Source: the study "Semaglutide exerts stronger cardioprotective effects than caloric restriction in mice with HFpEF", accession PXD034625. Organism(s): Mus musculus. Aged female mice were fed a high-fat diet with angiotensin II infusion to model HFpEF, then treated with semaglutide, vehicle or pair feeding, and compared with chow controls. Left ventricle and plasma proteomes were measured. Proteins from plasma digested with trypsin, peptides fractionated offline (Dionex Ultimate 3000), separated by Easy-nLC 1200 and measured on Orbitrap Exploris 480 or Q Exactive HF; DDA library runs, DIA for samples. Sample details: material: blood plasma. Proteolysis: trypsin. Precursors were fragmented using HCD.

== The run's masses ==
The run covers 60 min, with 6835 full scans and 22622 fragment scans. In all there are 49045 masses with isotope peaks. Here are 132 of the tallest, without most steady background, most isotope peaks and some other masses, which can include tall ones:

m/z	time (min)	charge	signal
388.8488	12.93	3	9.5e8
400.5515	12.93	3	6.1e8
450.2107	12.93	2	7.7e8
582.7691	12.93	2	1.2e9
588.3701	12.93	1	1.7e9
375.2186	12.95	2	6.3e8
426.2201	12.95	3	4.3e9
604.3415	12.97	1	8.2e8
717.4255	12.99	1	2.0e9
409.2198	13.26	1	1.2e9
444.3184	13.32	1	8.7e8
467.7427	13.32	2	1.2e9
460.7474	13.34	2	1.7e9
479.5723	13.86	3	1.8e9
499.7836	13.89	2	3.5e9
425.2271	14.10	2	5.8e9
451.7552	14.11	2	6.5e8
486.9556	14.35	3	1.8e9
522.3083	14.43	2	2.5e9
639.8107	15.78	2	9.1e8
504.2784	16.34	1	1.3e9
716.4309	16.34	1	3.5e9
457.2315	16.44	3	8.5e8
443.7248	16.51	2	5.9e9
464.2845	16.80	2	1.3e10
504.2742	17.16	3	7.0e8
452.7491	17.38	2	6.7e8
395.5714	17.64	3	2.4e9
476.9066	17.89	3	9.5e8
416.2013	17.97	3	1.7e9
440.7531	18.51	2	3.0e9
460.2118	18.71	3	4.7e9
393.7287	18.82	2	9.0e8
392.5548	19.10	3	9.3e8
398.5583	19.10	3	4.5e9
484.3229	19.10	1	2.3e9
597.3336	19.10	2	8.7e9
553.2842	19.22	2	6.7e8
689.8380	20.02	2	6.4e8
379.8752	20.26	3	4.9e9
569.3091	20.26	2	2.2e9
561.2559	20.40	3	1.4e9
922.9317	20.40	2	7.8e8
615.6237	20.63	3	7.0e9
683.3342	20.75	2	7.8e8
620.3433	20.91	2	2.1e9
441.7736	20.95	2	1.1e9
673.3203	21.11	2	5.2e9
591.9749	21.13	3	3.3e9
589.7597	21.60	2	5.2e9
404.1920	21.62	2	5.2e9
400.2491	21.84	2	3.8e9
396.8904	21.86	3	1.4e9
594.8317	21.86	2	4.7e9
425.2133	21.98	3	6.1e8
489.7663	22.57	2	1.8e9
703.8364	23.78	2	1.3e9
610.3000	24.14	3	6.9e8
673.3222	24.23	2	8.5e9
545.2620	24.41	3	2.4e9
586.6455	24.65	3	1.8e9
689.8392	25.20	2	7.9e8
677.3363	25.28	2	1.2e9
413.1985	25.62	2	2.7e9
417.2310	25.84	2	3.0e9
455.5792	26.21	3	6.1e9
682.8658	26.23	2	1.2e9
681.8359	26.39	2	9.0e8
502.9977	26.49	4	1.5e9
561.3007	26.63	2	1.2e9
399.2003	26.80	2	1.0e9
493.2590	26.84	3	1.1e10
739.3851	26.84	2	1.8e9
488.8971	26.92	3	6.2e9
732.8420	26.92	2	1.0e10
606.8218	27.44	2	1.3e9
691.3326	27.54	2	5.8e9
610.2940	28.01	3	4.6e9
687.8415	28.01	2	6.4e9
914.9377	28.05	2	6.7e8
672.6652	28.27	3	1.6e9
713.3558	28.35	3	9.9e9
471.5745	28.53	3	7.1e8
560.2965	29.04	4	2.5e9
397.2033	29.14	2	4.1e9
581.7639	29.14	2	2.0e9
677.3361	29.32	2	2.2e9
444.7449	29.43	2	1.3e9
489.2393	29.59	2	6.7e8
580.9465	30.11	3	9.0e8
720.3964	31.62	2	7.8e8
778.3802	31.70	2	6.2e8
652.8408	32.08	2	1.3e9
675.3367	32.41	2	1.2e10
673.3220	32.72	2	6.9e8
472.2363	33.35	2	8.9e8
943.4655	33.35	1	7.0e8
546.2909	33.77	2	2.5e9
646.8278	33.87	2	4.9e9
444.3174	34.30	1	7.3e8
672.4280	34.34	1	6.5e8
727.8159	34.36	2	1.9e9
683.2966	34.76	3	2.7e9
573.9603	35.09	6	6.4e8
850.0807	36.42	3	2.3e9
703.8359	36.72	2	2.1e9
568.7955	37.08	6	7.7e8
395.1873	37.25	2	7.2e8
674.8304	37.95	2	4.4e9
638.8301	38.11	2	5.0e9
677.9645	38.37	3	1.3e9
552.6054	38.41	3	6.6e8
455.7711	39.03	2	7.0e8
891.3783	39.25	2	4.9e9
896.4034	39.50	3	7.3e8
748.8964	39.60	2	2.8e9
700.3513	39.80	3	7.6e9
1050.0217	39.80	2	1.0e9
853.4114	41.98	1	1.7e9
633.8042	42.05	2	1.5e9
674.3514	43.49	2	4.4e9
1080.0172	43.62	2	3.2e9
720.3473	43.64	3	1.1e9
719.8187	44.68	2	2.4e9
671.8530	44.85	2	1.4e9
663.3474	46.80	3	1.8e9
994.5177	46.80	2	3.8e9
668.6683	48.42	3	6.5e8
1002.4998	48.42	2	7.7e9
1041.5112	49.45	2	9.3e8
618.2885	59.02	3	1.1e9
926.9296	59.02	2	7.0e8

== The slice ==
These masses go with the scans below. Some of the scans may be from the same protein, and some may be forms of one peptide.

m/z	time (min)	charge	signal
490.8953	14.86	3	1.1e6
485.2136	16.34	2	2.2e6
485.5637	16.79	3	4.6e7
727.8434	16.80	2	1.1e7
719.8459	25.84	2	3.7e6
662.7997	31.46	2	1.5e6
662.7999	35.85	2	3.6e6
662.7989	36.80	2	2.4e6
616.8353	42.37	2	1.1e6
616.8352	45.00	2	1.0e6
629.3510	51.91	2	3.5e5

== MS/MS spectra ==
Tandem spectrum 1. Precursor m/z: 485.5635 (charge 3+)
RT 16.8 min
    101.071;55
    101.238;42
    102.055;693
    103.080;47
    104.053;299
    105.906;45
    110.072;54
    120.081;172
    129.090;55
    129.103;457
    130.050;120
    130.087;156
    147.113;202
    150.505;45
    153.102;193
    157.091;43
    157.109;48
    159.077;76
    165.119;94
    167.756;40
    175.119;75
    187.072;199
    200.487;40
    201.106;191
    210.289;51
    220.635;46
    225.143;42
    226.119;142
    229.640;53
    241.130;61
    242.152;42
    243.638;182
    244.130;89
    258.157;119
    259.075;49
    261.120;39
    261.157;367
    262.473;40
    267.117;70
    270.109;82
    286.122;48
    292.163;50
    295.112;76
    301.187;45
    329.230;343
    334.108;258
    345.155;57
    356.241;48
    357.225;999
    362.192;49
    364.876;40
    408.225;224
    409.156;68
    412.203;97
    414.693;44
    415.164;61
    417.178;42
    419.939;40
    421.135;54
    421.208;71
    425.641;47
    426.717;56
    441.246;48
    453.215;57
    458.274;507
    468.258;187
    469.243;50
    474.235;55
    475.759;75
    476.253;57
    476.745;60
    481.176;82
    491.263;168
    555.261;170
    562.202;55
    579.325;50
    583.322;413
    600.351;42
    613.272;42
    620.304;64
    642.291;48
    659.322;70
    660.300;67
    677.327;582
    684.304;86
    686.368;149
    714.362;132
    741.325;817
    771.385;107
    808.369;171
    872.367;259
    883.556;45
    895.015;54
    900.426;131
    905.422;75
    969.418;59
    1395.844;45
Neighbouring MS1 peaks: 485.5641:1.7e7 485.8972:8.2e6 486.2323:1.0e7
ID: RTVEPMGEM[Oxidation]FNK (99%)
Protein: Apolipoprotein A-IV (Apoa4, P06728)
Fragment annotation: [(147.113, "y1"), (261.157, "y2"), (408.225, "y3"), (555.261, "y4"), (684.304, "y5"), (741.325, "y6"), (872.367, "y7"), (969.418, "y8"), (258.157, "b2"), (357.225, "b3"), (243.638, "b4(2+)"), (583.322, "b5"), (292.163, "b5(2+)"), (714.362, "b6"), (771.385, "b7"), (900.426, "b8"), (129.103, "y1-H2O"), (130.087, "y1-NH3"), (244.130, "y2-NH3"), (491.263, "y4-CH4SO"), (620.304, "y5-CH4SO"), (677.327, "y6-CH4SO"), (808.369, "y7-CH4SO"), (905.422, "y8-CH4SO"), (241.130, "b2-NH3"), (468.258, "b4-H2O"), (469.243, "b4-NH3"), (329.230, "a3"), (686.368, "a6"), (159.077, "int. GE-CO"), (187.072, "int. GE"), (267.117, "int. M[Oxidation]F-CO"), (286.122, "int. PMG"), (295.112, "int. M[Oxidation]F"), (334.108, "int. GEM[Oxidation]"), (409.156, "int. M[Oxidation]FN"), (415.164, "int. EPMG"), (481.176, "int. GEM[Oxidation]F"), (562.202, "int. PMGEM[Oxidation]"), (102.055, "immonium E"), (104.053, "immonium M"), (120.081, "immonium F")]

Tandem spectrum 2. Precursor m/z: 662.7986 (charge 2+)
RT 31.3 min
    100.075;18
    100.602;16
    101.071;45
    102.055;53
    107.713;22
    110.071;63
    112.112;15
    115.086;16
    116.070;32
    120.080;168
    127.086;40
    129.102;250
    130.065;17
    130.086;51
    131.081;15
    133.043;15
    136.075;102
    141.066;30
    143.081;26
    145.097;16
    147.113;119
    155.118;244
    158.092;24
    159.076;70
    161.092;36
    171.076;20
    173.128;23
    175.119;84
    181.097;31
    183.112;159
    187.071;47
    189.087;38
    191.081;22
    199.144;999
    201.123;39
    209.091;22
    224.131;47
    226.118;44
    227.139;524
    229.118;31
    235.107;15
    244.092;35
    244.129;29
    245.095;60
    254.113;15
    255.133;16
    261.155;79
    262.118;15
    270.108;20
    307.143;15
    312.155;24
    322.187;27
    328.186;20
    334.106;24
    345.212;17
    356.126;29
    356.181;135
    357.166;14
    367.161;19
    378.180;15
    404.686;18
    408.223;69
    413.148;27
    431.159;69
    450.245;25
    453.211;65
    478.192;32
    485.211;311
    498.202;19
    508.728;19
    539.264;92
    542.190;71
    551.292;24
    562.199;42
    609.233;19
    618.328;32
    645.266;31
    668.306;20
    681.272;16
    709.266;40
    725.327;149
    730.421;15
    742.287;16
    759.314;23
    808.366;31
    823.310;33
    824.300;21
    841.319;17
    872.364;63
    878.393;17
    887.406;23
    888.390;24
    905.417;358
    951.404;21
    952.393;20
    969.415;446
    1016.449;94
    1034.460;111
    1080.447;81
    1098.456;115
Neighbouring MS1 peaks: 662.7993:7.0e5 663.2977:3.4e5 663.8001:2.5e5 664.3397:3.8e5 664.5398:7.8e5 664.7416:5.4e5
Compared with scan 1, the neutral mass is about 130.09 Da lighter. The peaks in common include that scan's y1, y2, y3, y7 and y8. Shifted by that mass: that scan's b3 to 227.139 (b2 here).
ID: [Delta:H(2)C(2)]-TVEPM[Oxidation]GEMFNK (75%)
Protein: Apolipoprotein A-IV (Apoa4, P06728), if the peptide is right
Fragment annotation: [(147.113, "y1"), (261.155, "y2"), (408.223, "y3"), (539.264, "y4"), (668.306, "y5"), (725.327, "y6"), (872.364, "y7"), (969.415, "y8"), (485.211, "y8(2+)"), (1098.456, "y9"), (227.139, "b2"), (356.181, "b3"), (129.102, "y1-H2O"), (130.086, "y1-NH3"), (244.129, "y2-NH3"), (808.366, "y7-CH4SO"), (905.417, "y8-CH4SO"), (951.404, "y8-H2O"), (952.393, "y8-NH3"), (453.211, "y8-CH4SO(2+)"), (1034.460, "y9-CH4SO"), (1080.447, "y9-H2O"), (100.075, "a1"), (199.144, "a2"), (328.186, "a3"), (159.076, "int. GE-CO"), (187.071, "int. GE"), (201.123, "int. VE-CO"), (229.118, "int. VE"), (245.095, "int. PM[Oxidation]"), (262.118, "int. FN"), (334.106, "int. M[Oxidation]GE"), (431.159, "int. EPM[Oxidation]G"), (562.199, "int. PM[Oxidation]GEM"), (709.266, "int. PM[Oxidation]GEMF"), (102.055, "immonium E"), (120.080, "immonium F")]

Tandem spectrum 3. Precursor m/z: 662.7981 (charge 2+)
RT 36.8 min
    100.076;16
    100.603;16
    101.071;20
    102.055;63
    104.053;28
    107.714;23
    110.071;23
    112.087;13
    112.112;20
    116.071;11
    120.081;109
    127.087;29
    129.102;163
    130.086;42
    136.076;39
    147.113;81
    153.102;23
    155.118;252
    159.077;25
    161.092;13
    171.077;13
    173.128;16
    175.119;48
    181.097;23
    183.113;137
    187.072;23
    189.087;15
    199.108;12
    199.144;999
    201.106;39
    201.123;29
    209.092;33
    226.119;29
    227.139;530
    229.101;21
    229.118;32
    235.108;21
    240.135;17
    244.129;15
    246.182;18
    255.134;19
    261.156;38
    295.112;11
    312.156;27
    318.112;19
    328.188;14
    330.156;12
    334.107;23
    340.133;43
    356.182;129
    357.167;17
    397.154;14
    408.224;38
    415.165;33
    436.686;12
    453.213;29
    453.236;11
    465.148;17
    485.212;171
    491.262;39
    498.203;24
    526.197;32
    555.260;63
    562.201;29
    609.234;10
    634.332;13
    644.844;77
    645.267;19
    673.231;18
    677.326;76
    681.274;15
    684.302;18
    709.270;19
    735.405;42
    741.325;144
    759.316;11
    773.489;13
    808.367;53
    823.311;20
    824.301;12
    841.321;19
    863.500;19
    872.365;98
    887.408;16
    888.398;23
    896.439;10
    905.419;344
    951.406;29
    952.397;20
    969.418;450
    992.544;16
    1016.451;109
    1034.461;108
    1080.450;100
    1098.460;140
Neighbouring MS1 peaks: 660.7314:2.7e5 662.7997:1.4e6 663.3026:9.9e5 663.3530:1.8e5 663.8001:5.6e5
Compared with scan 1, the neutral mass is about 130.09 Da lighter. Shared peaks include that scan's y1, y2, y3, y4, y5, y6, y7 and y8. Moved by the same mass: that scan's b3 to 227.139 (b2 here), b5 to 453.236 (b4 here).
ID: [Delta:H(2)C(2)]-TVEPMGEM[Oxidation]FNK (65%)
Protein: Apolipoprotein A-IV (Apoa4, P06728), if the peptide is right
Fragment annotation: [(147.113, "y1"), (261.156, "y2"), (408.224, "y3"), (555.260, "y4"), (684.302, "y5"), (741.325, "y6"), (872.365, "y7"), (436.686, "y7(2+)"), (969.418, "y8"), (485.212, "y8(2+)"), (1098.460, "y9"), (227.139, "b2"), (356.182, "b3"), (453.236, "b4"), (129.102, "y1-H2O"), (130.086, "y1-NH3"), (244.129, "y2-NH3"), (491.262, "y4-CH4SO"), (677.326, "y6-CH4SO"), (808.367, "y7-CH4SO"), (905.419, "y8-CH4SO"), (951.406, "y8-H2O"), (952.397, "y8-NH3"), (453.213, "y8-CH4SO(2+)"), (1034.461, "y9-CH4SO"), (1080.450, "y9-H2O"), (100.076, "a1"), (199.144, "a2"), (328.188, "a3"), (159.077, "int. GE-CO"), (187.072, "int. GE"), (201.106, "int. PM-CO"), (201.123, "int. VE-CO"), (229.101, "int. PM"), (229.118, "int. VE"), (295.112, "int. M[Oxidation]F"), (318.112, "int. MGE"), (334.107, "int. GEM[Oxidation]"), (415.165, "int. EPMG"), (465.148, "int. MGEM[Oxidation]"), (562.201, "int. PMGEM[Oxidation]"), (709.270, "int. PMGEM[Oxidation]F"), (102.055, "immonium E"), (104.053, "immonium M"), (120.081, "immonium F")]

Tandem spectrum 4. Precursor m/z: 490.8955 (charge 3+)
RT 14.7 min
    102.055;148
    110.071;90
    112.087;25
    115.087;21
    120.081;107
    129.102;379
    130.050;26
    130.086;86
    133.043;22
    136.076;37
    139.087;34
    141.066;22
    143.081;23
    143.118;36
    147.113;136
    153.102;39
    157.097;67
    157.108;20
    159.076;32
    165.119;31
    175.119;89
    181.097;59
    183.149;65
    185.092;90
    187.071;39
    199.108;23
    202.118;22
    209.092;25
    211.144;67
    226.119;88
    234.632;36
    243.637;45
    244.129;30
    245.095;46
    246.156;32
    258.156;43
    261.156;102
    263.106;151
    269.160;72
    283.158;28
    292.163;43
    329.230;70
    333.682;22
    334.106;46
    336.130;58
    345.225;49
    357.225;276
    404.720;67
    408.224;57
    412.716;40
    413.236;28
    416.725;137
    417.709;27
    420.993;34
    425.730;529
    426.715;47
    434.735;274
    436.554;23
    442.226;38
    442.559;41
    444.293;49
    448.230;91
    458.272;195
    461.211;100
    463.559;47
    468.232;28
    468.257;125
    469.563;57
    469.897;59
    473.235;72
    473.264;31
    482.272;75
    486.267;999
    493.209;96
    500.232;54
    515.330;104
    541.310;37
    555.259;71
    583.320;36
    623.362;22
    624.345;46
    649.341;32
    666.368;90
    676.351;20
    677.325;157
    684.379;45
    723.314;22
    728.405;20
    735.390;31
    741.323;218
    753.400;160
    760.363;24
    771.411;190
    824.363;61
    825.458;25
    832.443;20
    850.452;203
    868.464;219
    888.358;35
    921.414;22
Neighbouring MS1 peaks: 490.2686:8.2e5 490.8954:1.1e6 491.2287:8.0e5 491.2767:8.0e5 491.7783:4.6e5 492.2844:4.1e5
Against scan 1, the neutral mass is about 16.00 Da heavier. Recurring here: that scan's b4(2+), b5, b5(2+), y1, y2, y3, y4 and y6. Moved by the same mass: scan 1's y7 to 888.358.
ID: RTVEPM[Oxidation]GEM[Oxidation]FNK (99%)
Protein: Apolipoprotein A-IV (Apoa4, P06728)
Fragment annotation: [(147.113, "y1"), (261.156, "y2"), (408.224, "y3"), (555.259, "y4"), (741.323, "y6"), (888.358, "y7"), (493.209, "y8(2+)"), (258.156, "b2"), (357.225, "b3"), (486.267, "b4"), (243.637, "b4(2+)"), (583.320, "b5"), (292.163, "b5(2+)"), (129.102, "y1-H2O"), (130.086, "y1-NH3"), (244.129, "y2-NH3"), (677.325, "y6-CH4SO"), (723.314, "y6-H2O"), (824.363, "y7-CH4SO"), (921.414, "y8-CH4SO"), (461.211, "y8-CH4SO(2+)"), (468.257, "b4-H2O"), (234.632, "b4-H2O(2+)"), (283.158, "b5-H2O(2+)"), (329.230, "a3"), (458.272, "a4"), (469.563, "prec-CH4SO(3+)"), (334.106, "int. M[Oxidation]GE"), (102.055, "immonium E"), (112.087, "immonium R-NH3"), (120.081, "immonium F"), (469.897, "prec-CH4SO(3+) 13C")]

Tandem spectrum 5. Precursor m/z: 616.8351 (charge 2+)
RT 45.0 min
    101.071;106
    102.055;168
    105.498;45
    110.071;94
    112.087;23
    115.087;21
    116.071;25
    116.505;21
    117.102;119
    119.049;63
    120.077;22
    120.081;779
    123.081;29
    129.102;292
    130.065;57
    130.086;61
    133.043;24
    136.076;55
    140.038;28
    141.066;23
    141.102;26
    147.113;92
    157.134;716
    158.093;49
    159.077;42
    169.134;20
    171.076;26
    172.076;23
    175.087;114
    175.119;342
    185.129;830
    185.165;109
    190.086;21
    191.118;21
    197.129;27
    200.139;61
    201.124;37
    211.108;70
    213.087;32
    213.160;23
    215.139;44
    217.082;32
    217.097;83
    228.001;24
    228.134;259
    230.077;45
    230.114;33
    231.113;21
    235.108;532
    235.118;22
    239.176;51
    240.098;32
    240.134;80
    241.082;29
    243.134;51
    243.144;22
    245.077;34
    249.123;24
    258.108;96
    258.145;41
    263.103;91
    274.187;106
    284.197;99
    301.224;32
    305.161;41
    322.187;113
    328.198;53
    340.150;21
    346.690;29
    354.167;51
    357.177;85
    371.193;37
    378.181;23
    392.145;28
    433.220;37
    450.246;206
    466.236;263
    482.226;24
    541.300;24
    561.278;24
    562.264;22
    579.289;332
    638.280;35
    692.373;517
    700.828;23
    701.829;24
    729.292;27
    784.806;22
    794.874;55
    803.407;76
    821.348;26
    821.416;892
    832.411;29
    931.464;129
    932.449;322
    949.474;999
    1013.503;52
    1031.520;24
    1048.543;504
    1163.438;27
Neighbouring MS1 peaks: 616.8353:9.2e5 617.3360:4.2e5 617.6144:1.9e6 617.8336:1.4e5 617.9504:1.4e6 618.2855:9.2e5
ID: ALVQQ[Deamidated]LEQFR (99%)
Protein: Apolipoprotein A-IV (Apoa4, P06728)
Fragment annotation: [(175.119, "y1"), (322.187, "y2"), (450.246, "y3"), (579.289, "y4"), (692.373, "y5"), (346.690, "y5(2+)"), (821.416, "y6"), (949.474, "y7"), (1048.543, "y8"), (185.129, "b2"), (284.197, "b3"), (541.300, "b5"), (158.093, "y1-NH3"), (305.161, "y2-NH3"), (433.220, "y3-NH3"), (561.278, "y4-H2O"), (562.264, "y4-NH3"), (803.407, "y6-H2O"), (931.464, "y7-H2O"), (932.449, "y7-NH3"), (466.236, "y7-H2O(2+)"), (1031.520, "y8-NH3"), (157.134, "a2"), (185.165, "int. LV-CO"), (200.139, "int. VQ-CO"), (213.160, "int. LV"), (215.139, "int. Q[Deamidated]L-CO"), (228.134, "int. VQ"), (230.114, "int. QQ[Deamidated]-CO"), (243.134, "int. Q[Deamidated]L"), (258.108, "int. QQ[Deamidated]"), (357.177, "int. VQQ[Deamidated]"), (371.193, "int. QQ[Deamidated]L"), (101.071, "immonium Q"), (102.055, "immonium E"), (112.087, "immonium R-NH3"), (120.081, "immonium F")]

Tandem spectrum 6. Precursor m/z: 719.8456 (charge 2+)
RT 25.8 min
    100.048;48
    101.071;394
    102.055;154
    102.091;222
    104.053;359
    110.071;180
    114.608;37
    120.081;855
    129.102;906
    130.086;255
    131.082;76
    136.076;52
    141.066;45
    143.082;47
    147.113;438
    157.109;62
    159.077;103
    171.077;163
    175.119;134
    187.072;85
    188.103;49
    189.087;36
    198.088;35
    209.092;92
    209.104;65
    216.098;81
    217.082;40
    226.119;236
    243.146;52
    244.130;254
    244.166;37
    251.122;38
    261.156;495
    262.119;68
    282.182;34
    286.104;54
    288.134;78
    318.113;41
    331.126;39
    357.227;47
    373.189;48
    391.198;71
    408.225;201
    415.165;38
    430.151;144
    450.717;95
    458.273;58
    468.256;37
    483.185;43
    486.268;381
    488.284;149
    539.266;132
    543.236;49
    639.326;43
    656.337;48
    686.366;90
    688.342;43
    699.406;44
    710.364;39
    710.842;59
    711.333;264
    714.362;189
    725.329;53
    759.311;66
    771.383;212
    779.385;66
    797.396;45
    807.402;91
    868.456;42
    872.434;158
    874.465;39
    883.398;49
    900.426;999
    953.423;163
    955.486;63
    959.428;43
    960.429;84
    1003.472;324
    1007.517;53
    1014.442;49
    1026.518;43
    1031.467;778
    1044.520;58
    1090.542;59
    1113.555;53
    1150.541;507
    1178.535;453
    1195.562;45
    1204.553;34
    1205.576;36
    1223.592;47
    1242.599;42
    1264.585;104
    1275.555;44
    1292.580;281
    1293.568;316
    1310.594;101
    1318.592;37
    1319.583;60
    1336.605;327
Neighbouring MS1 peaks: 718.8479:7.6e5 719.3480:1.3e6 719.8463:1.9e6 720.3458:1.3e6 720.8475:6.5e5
Against scan 1, the neutral mass is about 15.99 Da lighter. The peaks in common include scan 1's b3, b6, b7, b8, y1, y2 and y3. Shifted by that mass: that scan's y4 to 539.266, y6 to 725.329, y8 to 953.423.
ID: RTVEPMGEMFNK (99%)
Protein: Apolipoprotein A-IV (Apoa4, P06728)
Fragment annotation: [(147.113, "y1"), (261.156, "y2"), (408.225, "y3"), (539.266, "y4"), (725.329, "y6"), (953.423, "y8"), (357.227, "b3"), (486.268, "b4"), (714.362, "b6"), (771.383, "b7"), (900.426, "b8"), (450.717, "b8(2+)"), (1031.467, "b9"), (1178.535, "b10"), (1292.580, "b11"), (129.102, "y1-H2O"), (130.086, "y1-NH3"), (243.146, "y2-H2O"), (244.130, "y2-NH3"), (391.198, "y3-NH3"), (468.256, "b4-H2O"), (883.398, "b8-NH3"), (1014.442, "b9-NH3"), (1275.555, "b11-NH3"), (458.273, "a4"), (686.366, "a6"), (872.434, "a8"), (1003.472, "a9"), (1150.541, "a10"), (1264.585, "a11"), (710.842, "prec-H2O(2+)"), (711.333, "prec-NH3(2+)"), (159.077, "int. GE-CO"), (187.072, "int. GE"), (262.119, "int. FN"), (318.113, "int. MGE"), (415.165, "int. EPMG"), (102.055, "immonium E"), (104.053, "immonium M"), (120.081, "immonium F")]

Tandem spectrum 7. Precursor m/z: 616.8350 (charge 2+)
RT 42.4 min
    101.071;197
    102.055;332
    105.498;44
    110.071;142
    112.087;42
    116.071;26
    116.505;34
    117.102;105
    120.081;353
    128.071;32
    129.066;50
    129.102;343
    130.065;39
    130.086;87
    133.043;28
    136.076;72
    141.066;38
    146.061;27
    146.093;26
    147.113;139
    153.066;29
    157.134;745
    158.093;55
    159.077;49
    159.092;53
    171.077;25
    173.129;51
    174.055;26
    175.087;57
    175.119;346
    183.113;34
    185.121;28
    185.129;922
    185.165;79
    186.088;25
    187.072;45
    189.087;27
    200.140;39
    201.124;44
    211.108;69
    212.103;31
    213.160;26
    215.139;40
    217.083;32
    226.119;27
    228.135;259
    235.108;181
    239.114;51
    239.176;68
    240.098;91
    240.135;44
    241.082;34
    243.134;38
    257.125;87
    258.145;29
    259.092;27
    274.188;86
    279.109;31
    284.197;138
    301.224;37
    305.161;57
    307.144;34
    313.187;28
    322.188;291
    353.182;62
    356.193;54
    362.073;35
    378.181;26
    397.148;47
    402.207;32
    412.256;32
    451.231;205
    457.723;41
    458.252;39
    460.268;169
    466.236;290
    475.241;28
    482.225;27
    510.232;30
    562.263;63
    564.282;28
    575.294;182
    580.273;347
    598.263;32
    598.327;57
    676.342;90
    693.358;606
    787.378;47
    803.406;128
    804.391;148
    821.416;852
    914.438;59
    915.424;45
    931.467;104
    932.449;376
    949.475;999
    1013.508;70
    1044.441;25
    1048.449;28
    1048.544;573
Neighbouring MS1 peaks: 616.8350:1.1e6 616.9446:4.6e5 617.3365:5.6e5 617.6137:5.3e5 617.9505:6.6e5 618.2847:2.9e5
The same precursor as scan 5, but 3 min earlier. A modification may sit on another residue here, which would move the fragments between the two sites. The peaks in common include scan 5's b2, b3, y1, y2, y6, y7 and y8.
ID: ALVQQLEQ[Deamidated]FR (99%)
Protein: Apolipoprotein A-IV (Apoa4, P06728)
Fragment annotation: [(175.119, "y1"), (322.188, "y2"), (451.231, "y3"), (580.273, "y4"), (693.358, "y5"), (821.416, "y6"), (949.475, "y7"), (475.241, "y7(2+)"), (1048.544, "y8"), (185.129, "b2"), (284.197, "b3"), (412.256, "b4"), (158.093, "y1-NH3"), (305.161, "y2-NH3"), (562.263, "y4-H2O"), (803.406, "y6-H2O"), (804.391, "y6-NH3"), (402.207, "y6-H2O(2+)"), (931.467, "y7-H2O"), (932.449, "y7-NH3"), (466.236, "y7-H2O(2+)"), (157.134, "a2"), (185.165, "int. LV-CO"), (200.140, "int. VQ-CO"), (213.160, "int. LV"), (215.139, "int. LE-CO"), (228.135, "int. VQ"), (241.082, "int. EQ[Deamidated]-H2O"), (243.134, "int. LE"), (257.125, "int. QQ"), (259.092, "int. EQ[Deamidated]"), (356.193, "int. VQQ"), (101.071, "immonium Q"), (102.055, "immonium E"), (112.087, "immonium R-NH3"), (120.081, "immonium F")]

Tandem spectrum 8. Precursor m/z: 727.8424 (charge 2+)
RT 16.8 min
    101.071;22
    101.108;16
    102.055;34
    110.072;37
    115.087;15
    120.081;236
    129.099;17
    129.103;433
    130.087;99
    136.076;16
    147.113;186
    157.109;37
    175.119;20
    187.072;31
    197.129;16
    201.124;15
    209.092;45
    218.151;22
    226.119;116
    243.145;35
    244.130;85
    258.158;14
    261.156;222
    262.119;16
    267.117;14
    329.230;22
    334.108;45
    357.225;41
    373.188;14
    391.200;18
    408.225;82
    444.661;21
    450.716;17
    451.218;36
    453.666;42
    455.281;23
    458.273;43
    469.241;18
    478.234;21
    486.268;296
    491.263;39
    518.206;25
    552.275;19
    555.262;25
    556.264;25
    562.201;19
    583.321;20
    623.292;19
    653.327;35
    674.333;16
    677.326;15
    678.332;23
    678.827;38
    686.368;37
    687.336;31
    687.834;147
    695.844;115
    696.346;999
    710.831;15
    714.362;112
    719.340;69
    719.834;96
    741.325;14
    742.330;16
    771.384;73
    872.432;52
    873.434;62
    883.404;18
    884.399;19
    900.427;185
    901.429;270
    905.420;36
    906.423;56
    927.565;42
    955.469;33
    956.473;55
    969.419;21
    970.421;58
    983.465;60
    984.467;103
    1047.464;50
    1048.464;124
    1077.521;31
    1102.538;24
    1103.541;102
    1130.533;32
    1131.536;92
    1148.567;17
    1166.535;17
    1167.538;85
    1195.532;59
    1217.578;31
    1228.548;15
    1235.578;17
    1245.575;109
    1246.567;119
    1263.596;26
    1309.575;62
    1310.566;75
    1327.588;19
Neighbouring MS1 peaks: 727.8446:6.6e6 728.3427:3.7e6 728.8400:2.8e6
The same neutral mass as scan 1, in a different charge state and at about the same time. The peaks in common include that scan's b7, b8, y1, y2, y3, y4, y6 and y8.
ID: RTVEPMGEM[Oxidation]FNK (99%)
Protein: Apolipoprotein A-IV (Apoa4, P06728)
Fragment annotation: [(147.113, "y1"), (261.156, "y2"), (408.225, "y3"), (555.262, "y4"), (741.325, "y6"), (969.419, "y8"), (258.158, "b2"), (357.225, "b3"), (486.268, "b4"), (583.321, "b5"), (714.362, "b6"), (771.384, "b7"), (900.427, "b8"), (450.716, "b8(2+)"), (1047.464, "b9"), (129.103, "y1-H2O"), (130.087, "y1-NH3"), (243.145, "y2-H2O"), (244.130, "y2-NH3"), (391.200, "y3-NH3"), (491.263, "y4-CH4SO"), (677.326, "y6-CH4SO"), (905.420, "y8-CH4SO"), (469.241, "b4-NH3"), (696.346, "b6-H2O"), (883.404, "b8-NH3"), (983.465, "b9-CH4SO"), (1130.533, "b10-CH4SO"), (329.230, "a3"), (458.273, "a4"), (686.368, "a6"), (872.432, "a8"), (695.844, "prec-CH4SO(2+)"), (187.072, "int. GE"), (201.124, "int. TV"), (262.119, "int. FN"), (334.108, "int. GEM[Oxidation]"), (562.201, "int. PMGEM[Oxidation]"), (101.108, "immonium K"), (102.055, "immonium E"), (120.081, "immonium F")]

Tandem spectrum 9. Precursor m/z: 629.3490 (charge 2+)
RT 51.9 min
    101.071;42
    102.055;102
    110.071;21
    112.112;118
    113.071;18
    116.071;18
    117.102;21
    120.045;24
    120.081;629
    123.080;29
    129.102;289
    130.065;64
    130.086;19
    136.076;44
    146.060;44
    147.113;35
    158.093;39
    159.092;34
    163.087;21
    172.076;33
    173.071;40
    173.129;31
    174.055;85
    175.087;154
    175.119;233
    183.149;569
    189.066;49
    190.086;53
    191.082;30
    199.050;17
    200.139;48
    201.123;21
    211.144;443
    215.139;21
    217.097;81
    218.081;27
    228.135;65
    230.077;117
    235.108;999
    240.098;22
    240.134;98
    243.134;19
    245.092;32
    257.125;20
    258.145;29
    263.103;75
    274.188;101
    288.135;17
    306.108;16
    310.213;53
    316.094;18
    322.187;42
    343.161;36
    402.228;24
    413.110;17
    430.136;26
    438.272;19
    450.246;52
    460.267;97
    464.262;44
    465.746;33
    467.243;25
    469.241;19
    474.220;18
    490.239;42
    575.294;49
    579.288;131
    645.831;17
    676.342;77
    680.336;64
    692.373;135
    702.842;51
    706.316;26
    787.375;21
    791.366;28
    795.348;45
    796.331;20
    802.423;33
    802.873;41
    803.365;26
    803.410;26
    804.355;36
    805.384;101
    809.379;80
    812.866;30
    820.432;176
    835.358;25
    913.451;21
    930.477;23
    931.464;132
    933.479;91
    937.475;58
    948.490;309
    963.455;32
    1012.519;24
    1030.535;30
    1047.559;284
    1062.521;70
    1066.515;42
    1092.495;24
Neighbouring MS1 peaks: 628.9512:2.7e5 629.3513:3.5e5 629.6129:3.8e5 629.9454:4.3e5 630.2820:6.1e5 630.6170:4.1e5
Against scan 5, the neutral mass is about 25.03 Da heavier. Shared peaks include scan 5's y1, y2, y3, y4 and y5.
ID: [Delta:H(2)C(2)]-ALVQQLEQFR (80%)
Protein: Apolipoprotein A-IV (Apoa4, P06728), if the peptide is right
Fragment annotation: [(175.119, "y1"), (322.187, "y2"), (450.246, "y3"), (579.288, "y4"), (692.373, "y5"), (820.432, "y6"), (948.490, "y7"), (1047.559, "y8"), (211.144, "b2"), (310.213, "b3"), (438.272, "b4"), (158.093, "y1-NH3"), (802.423, "y6-H2O"), (803.410, "y6-NH3"), (930.477, "y7-H2O"), (931.464, "y7-NH3"), (465.746, "y7-H2O(2+)"), (1030.535, "y8-NH3"), (183.149, "a2"), (200.139, "int. VQ-CO"), (215.139, "int. LE-CO"), (228.135, "int. VQ"), (243.134, "int. LE"), (257.125, "int. QQ"), (101.071, "immonium Q"), (102.055, "immonium E"), (120.081, "immonium F")]

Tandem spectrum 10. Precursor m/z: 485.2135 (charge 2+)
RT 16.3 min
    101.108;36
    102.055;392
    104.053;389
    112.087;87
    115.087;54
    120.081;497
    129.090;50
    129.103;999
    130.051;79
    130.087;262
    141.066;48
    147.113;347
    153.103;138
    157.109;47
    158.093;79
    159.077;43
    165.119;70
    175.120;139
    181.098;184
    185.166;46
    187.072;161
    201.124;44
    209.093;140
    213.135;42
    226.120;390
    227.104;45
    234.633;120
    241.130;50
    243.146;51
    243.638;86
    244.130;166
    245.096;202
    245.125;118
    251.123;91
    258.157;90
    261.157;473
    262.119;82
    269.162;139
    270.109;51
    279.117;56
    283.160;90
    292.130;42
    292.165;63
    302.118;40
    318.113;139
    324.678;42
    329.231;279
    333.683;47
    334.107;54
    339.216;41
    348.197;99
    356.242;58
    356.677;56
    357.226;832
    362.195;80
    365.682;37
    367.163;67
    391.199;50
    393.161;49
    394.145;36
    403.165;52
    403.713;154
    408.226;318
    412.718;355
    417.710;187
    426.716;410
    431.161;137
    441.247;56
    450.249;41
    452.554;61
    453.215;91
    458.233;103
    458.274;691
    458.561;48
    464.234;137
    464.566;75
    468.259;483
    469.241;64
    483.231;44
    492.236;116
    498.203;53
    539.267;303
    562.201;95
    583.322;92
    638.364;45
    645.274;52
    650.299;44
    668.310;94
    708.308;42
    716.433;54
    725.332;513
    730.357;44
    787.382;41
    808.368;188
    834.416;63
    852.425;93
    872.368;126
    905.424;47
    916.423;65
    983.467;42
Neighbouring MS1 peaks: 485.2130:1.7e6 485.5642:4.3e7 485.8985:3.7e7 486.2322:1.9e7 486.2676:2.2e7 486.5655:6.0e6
Relative to scan 1, this peptide measures about 485.26 Da lighter. The peaks in common include scan 1's y1, y2, y3 and y7.
ID: PM[Oxidation]GEMFNK (99%)
Protein: Apolipoprotein A-IV (Apoa4, P06728)
Fragment annotation: [(147.113, "y1"), (261.157, "y2"), (408.226, "y3"), (539.267, "y4"), (668.310, "y5"), (725.332, "y6"), (872.368, "y7"), (245.096, "b2"), (302.118, "b3"), (431.161, "b4"), (562.201, "b5"), (129.103, "y1-H2O"), (130.087, "y1-NH3"), (243.146, "y2-H2O"), (244.130, "y2-NH3"), (391.199, "y3-NH3"), (650.299, "y5-H2O"), (708.308, "y6-NH3"), (808.368, "y7-CH4SO"), (181.098, "b2-CH4SO"), (367.163, "b4-CH4SO"), (498.203, "b5-CH4SO"), (645.274, "b6-CH4SO"), (403.165, "a4"), (453.215, "prec-CH4SO(2+)"), (318.113, "int. GEM"), (334.107, "int. M[Oxidation]GE"), (393.161, "int. MFN"), (101.108, "immonium K"), (102.055, "immonium E"), (104.053, "immonium M"), (120.081, "immonium F")]

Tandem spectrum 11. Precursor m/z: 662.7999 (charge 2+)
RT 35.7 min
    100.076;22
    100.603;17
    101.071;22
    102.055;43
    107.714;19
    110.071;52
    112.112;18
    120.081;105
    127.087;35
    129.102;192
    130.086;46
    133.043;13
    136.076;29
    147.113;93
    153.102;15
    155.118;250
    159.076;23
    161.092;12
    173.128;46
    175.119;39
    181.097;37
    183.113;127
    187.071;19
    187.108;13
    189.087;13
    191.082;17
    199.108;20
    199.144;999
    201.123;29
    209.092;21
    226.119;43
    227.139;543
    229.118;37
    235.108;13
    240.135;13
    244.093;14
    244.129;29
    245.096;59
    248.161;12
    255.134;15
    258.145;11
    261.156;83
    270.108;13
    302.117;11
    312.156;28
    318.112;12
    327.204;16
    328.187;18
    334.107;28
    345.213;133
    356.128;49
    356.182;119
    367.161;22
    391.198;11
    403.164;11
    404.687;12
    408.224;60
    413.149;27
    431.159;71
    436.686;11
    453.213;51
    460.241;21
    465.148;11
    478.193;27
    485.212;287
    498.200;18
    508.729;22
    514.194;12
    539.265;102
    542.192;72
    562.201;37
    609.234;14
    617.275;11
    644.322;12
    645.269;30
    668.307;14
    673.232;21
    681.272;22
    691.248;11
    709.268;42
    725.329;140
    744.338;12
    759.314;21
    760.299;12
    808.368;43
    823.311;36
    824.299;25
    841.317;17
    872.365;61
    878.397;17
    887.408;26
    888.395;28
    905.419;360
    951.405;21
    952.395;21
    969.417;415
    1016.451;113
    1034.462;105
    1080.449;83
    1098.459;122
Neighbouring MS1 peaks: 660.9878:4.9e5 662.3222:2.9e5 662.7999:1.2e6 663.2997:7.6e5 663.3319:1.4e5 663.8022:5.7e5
Against scan 1, this peptide measures about 130.08 Da lighter. The peaks in common include that scan's y1, y2, y3, y7 and y8. Moved by the same mass: scan 1's b3 to 227.139 (b2 here).
ID: [Delta:H(2)C(2)]-TVEPM[Oxidation]GEMFNK (60%)
Protein: Apolipoprotein A-IV (Apoa4, P06728), if the peptide is right
Fragment annotation: [(147.113, "y1"), (261.156, "y2"), (408.224, "y3"), (539.265, "y4"), (668.307, "y5"), (725.329, "y6"), (872.365, "y7"), (436.686, "y7(2+)"), (969.417, "y8"), (485.212, "y8(2+)"), (1098.459, "y9"), (227.139, "b2"), (356.182, "b3"), (129.102, "y1-H2O"), (130.086, "y1-NH3"), (244.129, "y2-NH3"), (391.198, "y3-NH3"), (808.368, "y7-CH4SO"), (404.687, "y7-CH4SO(2+)"), (905.419, "y8-CH4SO"), (951.405, "y8-H2O"), (952.395, "y8-NH3"), (453.213, "y8-CH4SO(2+)"), (1034.462, "y9-CH4SO"), (1080.449, "y9-H2O"), (100.076, "a1"), (199.144, "a2"), (328.187, "a3"), (159.076, "int. GE-CO"), (187.071, "int. GE"), (201.123, "int. VE-CO"), (229.118, "int. VE"), (245.096, "int. PM[Oxidation]"), (302.117, "int. PM[Oxidation]G"), (318.112, "int. GEM"), (334.107, "int. M[Oxidation]GE"), (431.159, "int. EPM[Oxidation]G"), (465.148, "int. M[Oxidation]GEM"), (562.201, "int. PM[Oxidation]GEM"), (709.268, "int. PM[Oxidation]GEMF"), (102.055, "immonium E"), (120.081, "immonium F")]

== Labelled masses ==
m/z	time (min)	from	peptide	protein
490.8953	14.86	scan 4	RTVEPM[Oxidation]GEM[Oxidation]FNK	Apoa4
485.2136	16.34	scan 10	PM[Oxidation]GEMFNK	Apoa4
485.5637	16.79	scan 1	RTVEPMGEM[Oxidation]FNK	Apoa4
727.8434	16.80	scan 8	RTVEPMGEM[Oxidation]FNK	Apoa4
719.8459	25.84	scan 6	RTVEPMGEMFNK	Apoa4
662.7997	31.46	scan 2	[Delta:H(2)C(2)]-TVEPM[Oxidation]GEMFNK (uncertain)	Apoa4, if the peptide is right
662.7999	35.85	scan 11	[Delta:H(2)C(2)]-TVEPM[Oxidation]GEMFNK (uncertain)	Apoa4, if the peptide is right
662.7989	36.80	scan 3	[Delta:H(2)C(2)]-TVEPMGEM[Oxidation]FNK (uncertain)	Apoa4, if the peptide is right
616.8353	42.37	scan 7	ALVQQLEQ[Deamidated]FR	Apoa4
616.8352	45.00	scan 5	ALVQQ[Deamidated]LEQFR	Apoa4
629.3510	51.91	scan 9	[Delta:H(2)C(2)]-ALVQQLEQFR (uncertain)	Apoa4, if the peptide is right

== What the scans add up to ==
- Scans 1, 4, 5, 6, 7, 8 and 10: 3 peptides of Apolipoprotein A-IV (Apoa4, P06728). These scans cover residues 305-326 of its 395 residues. Scans 2, 3, 9 and 11 may belong here too.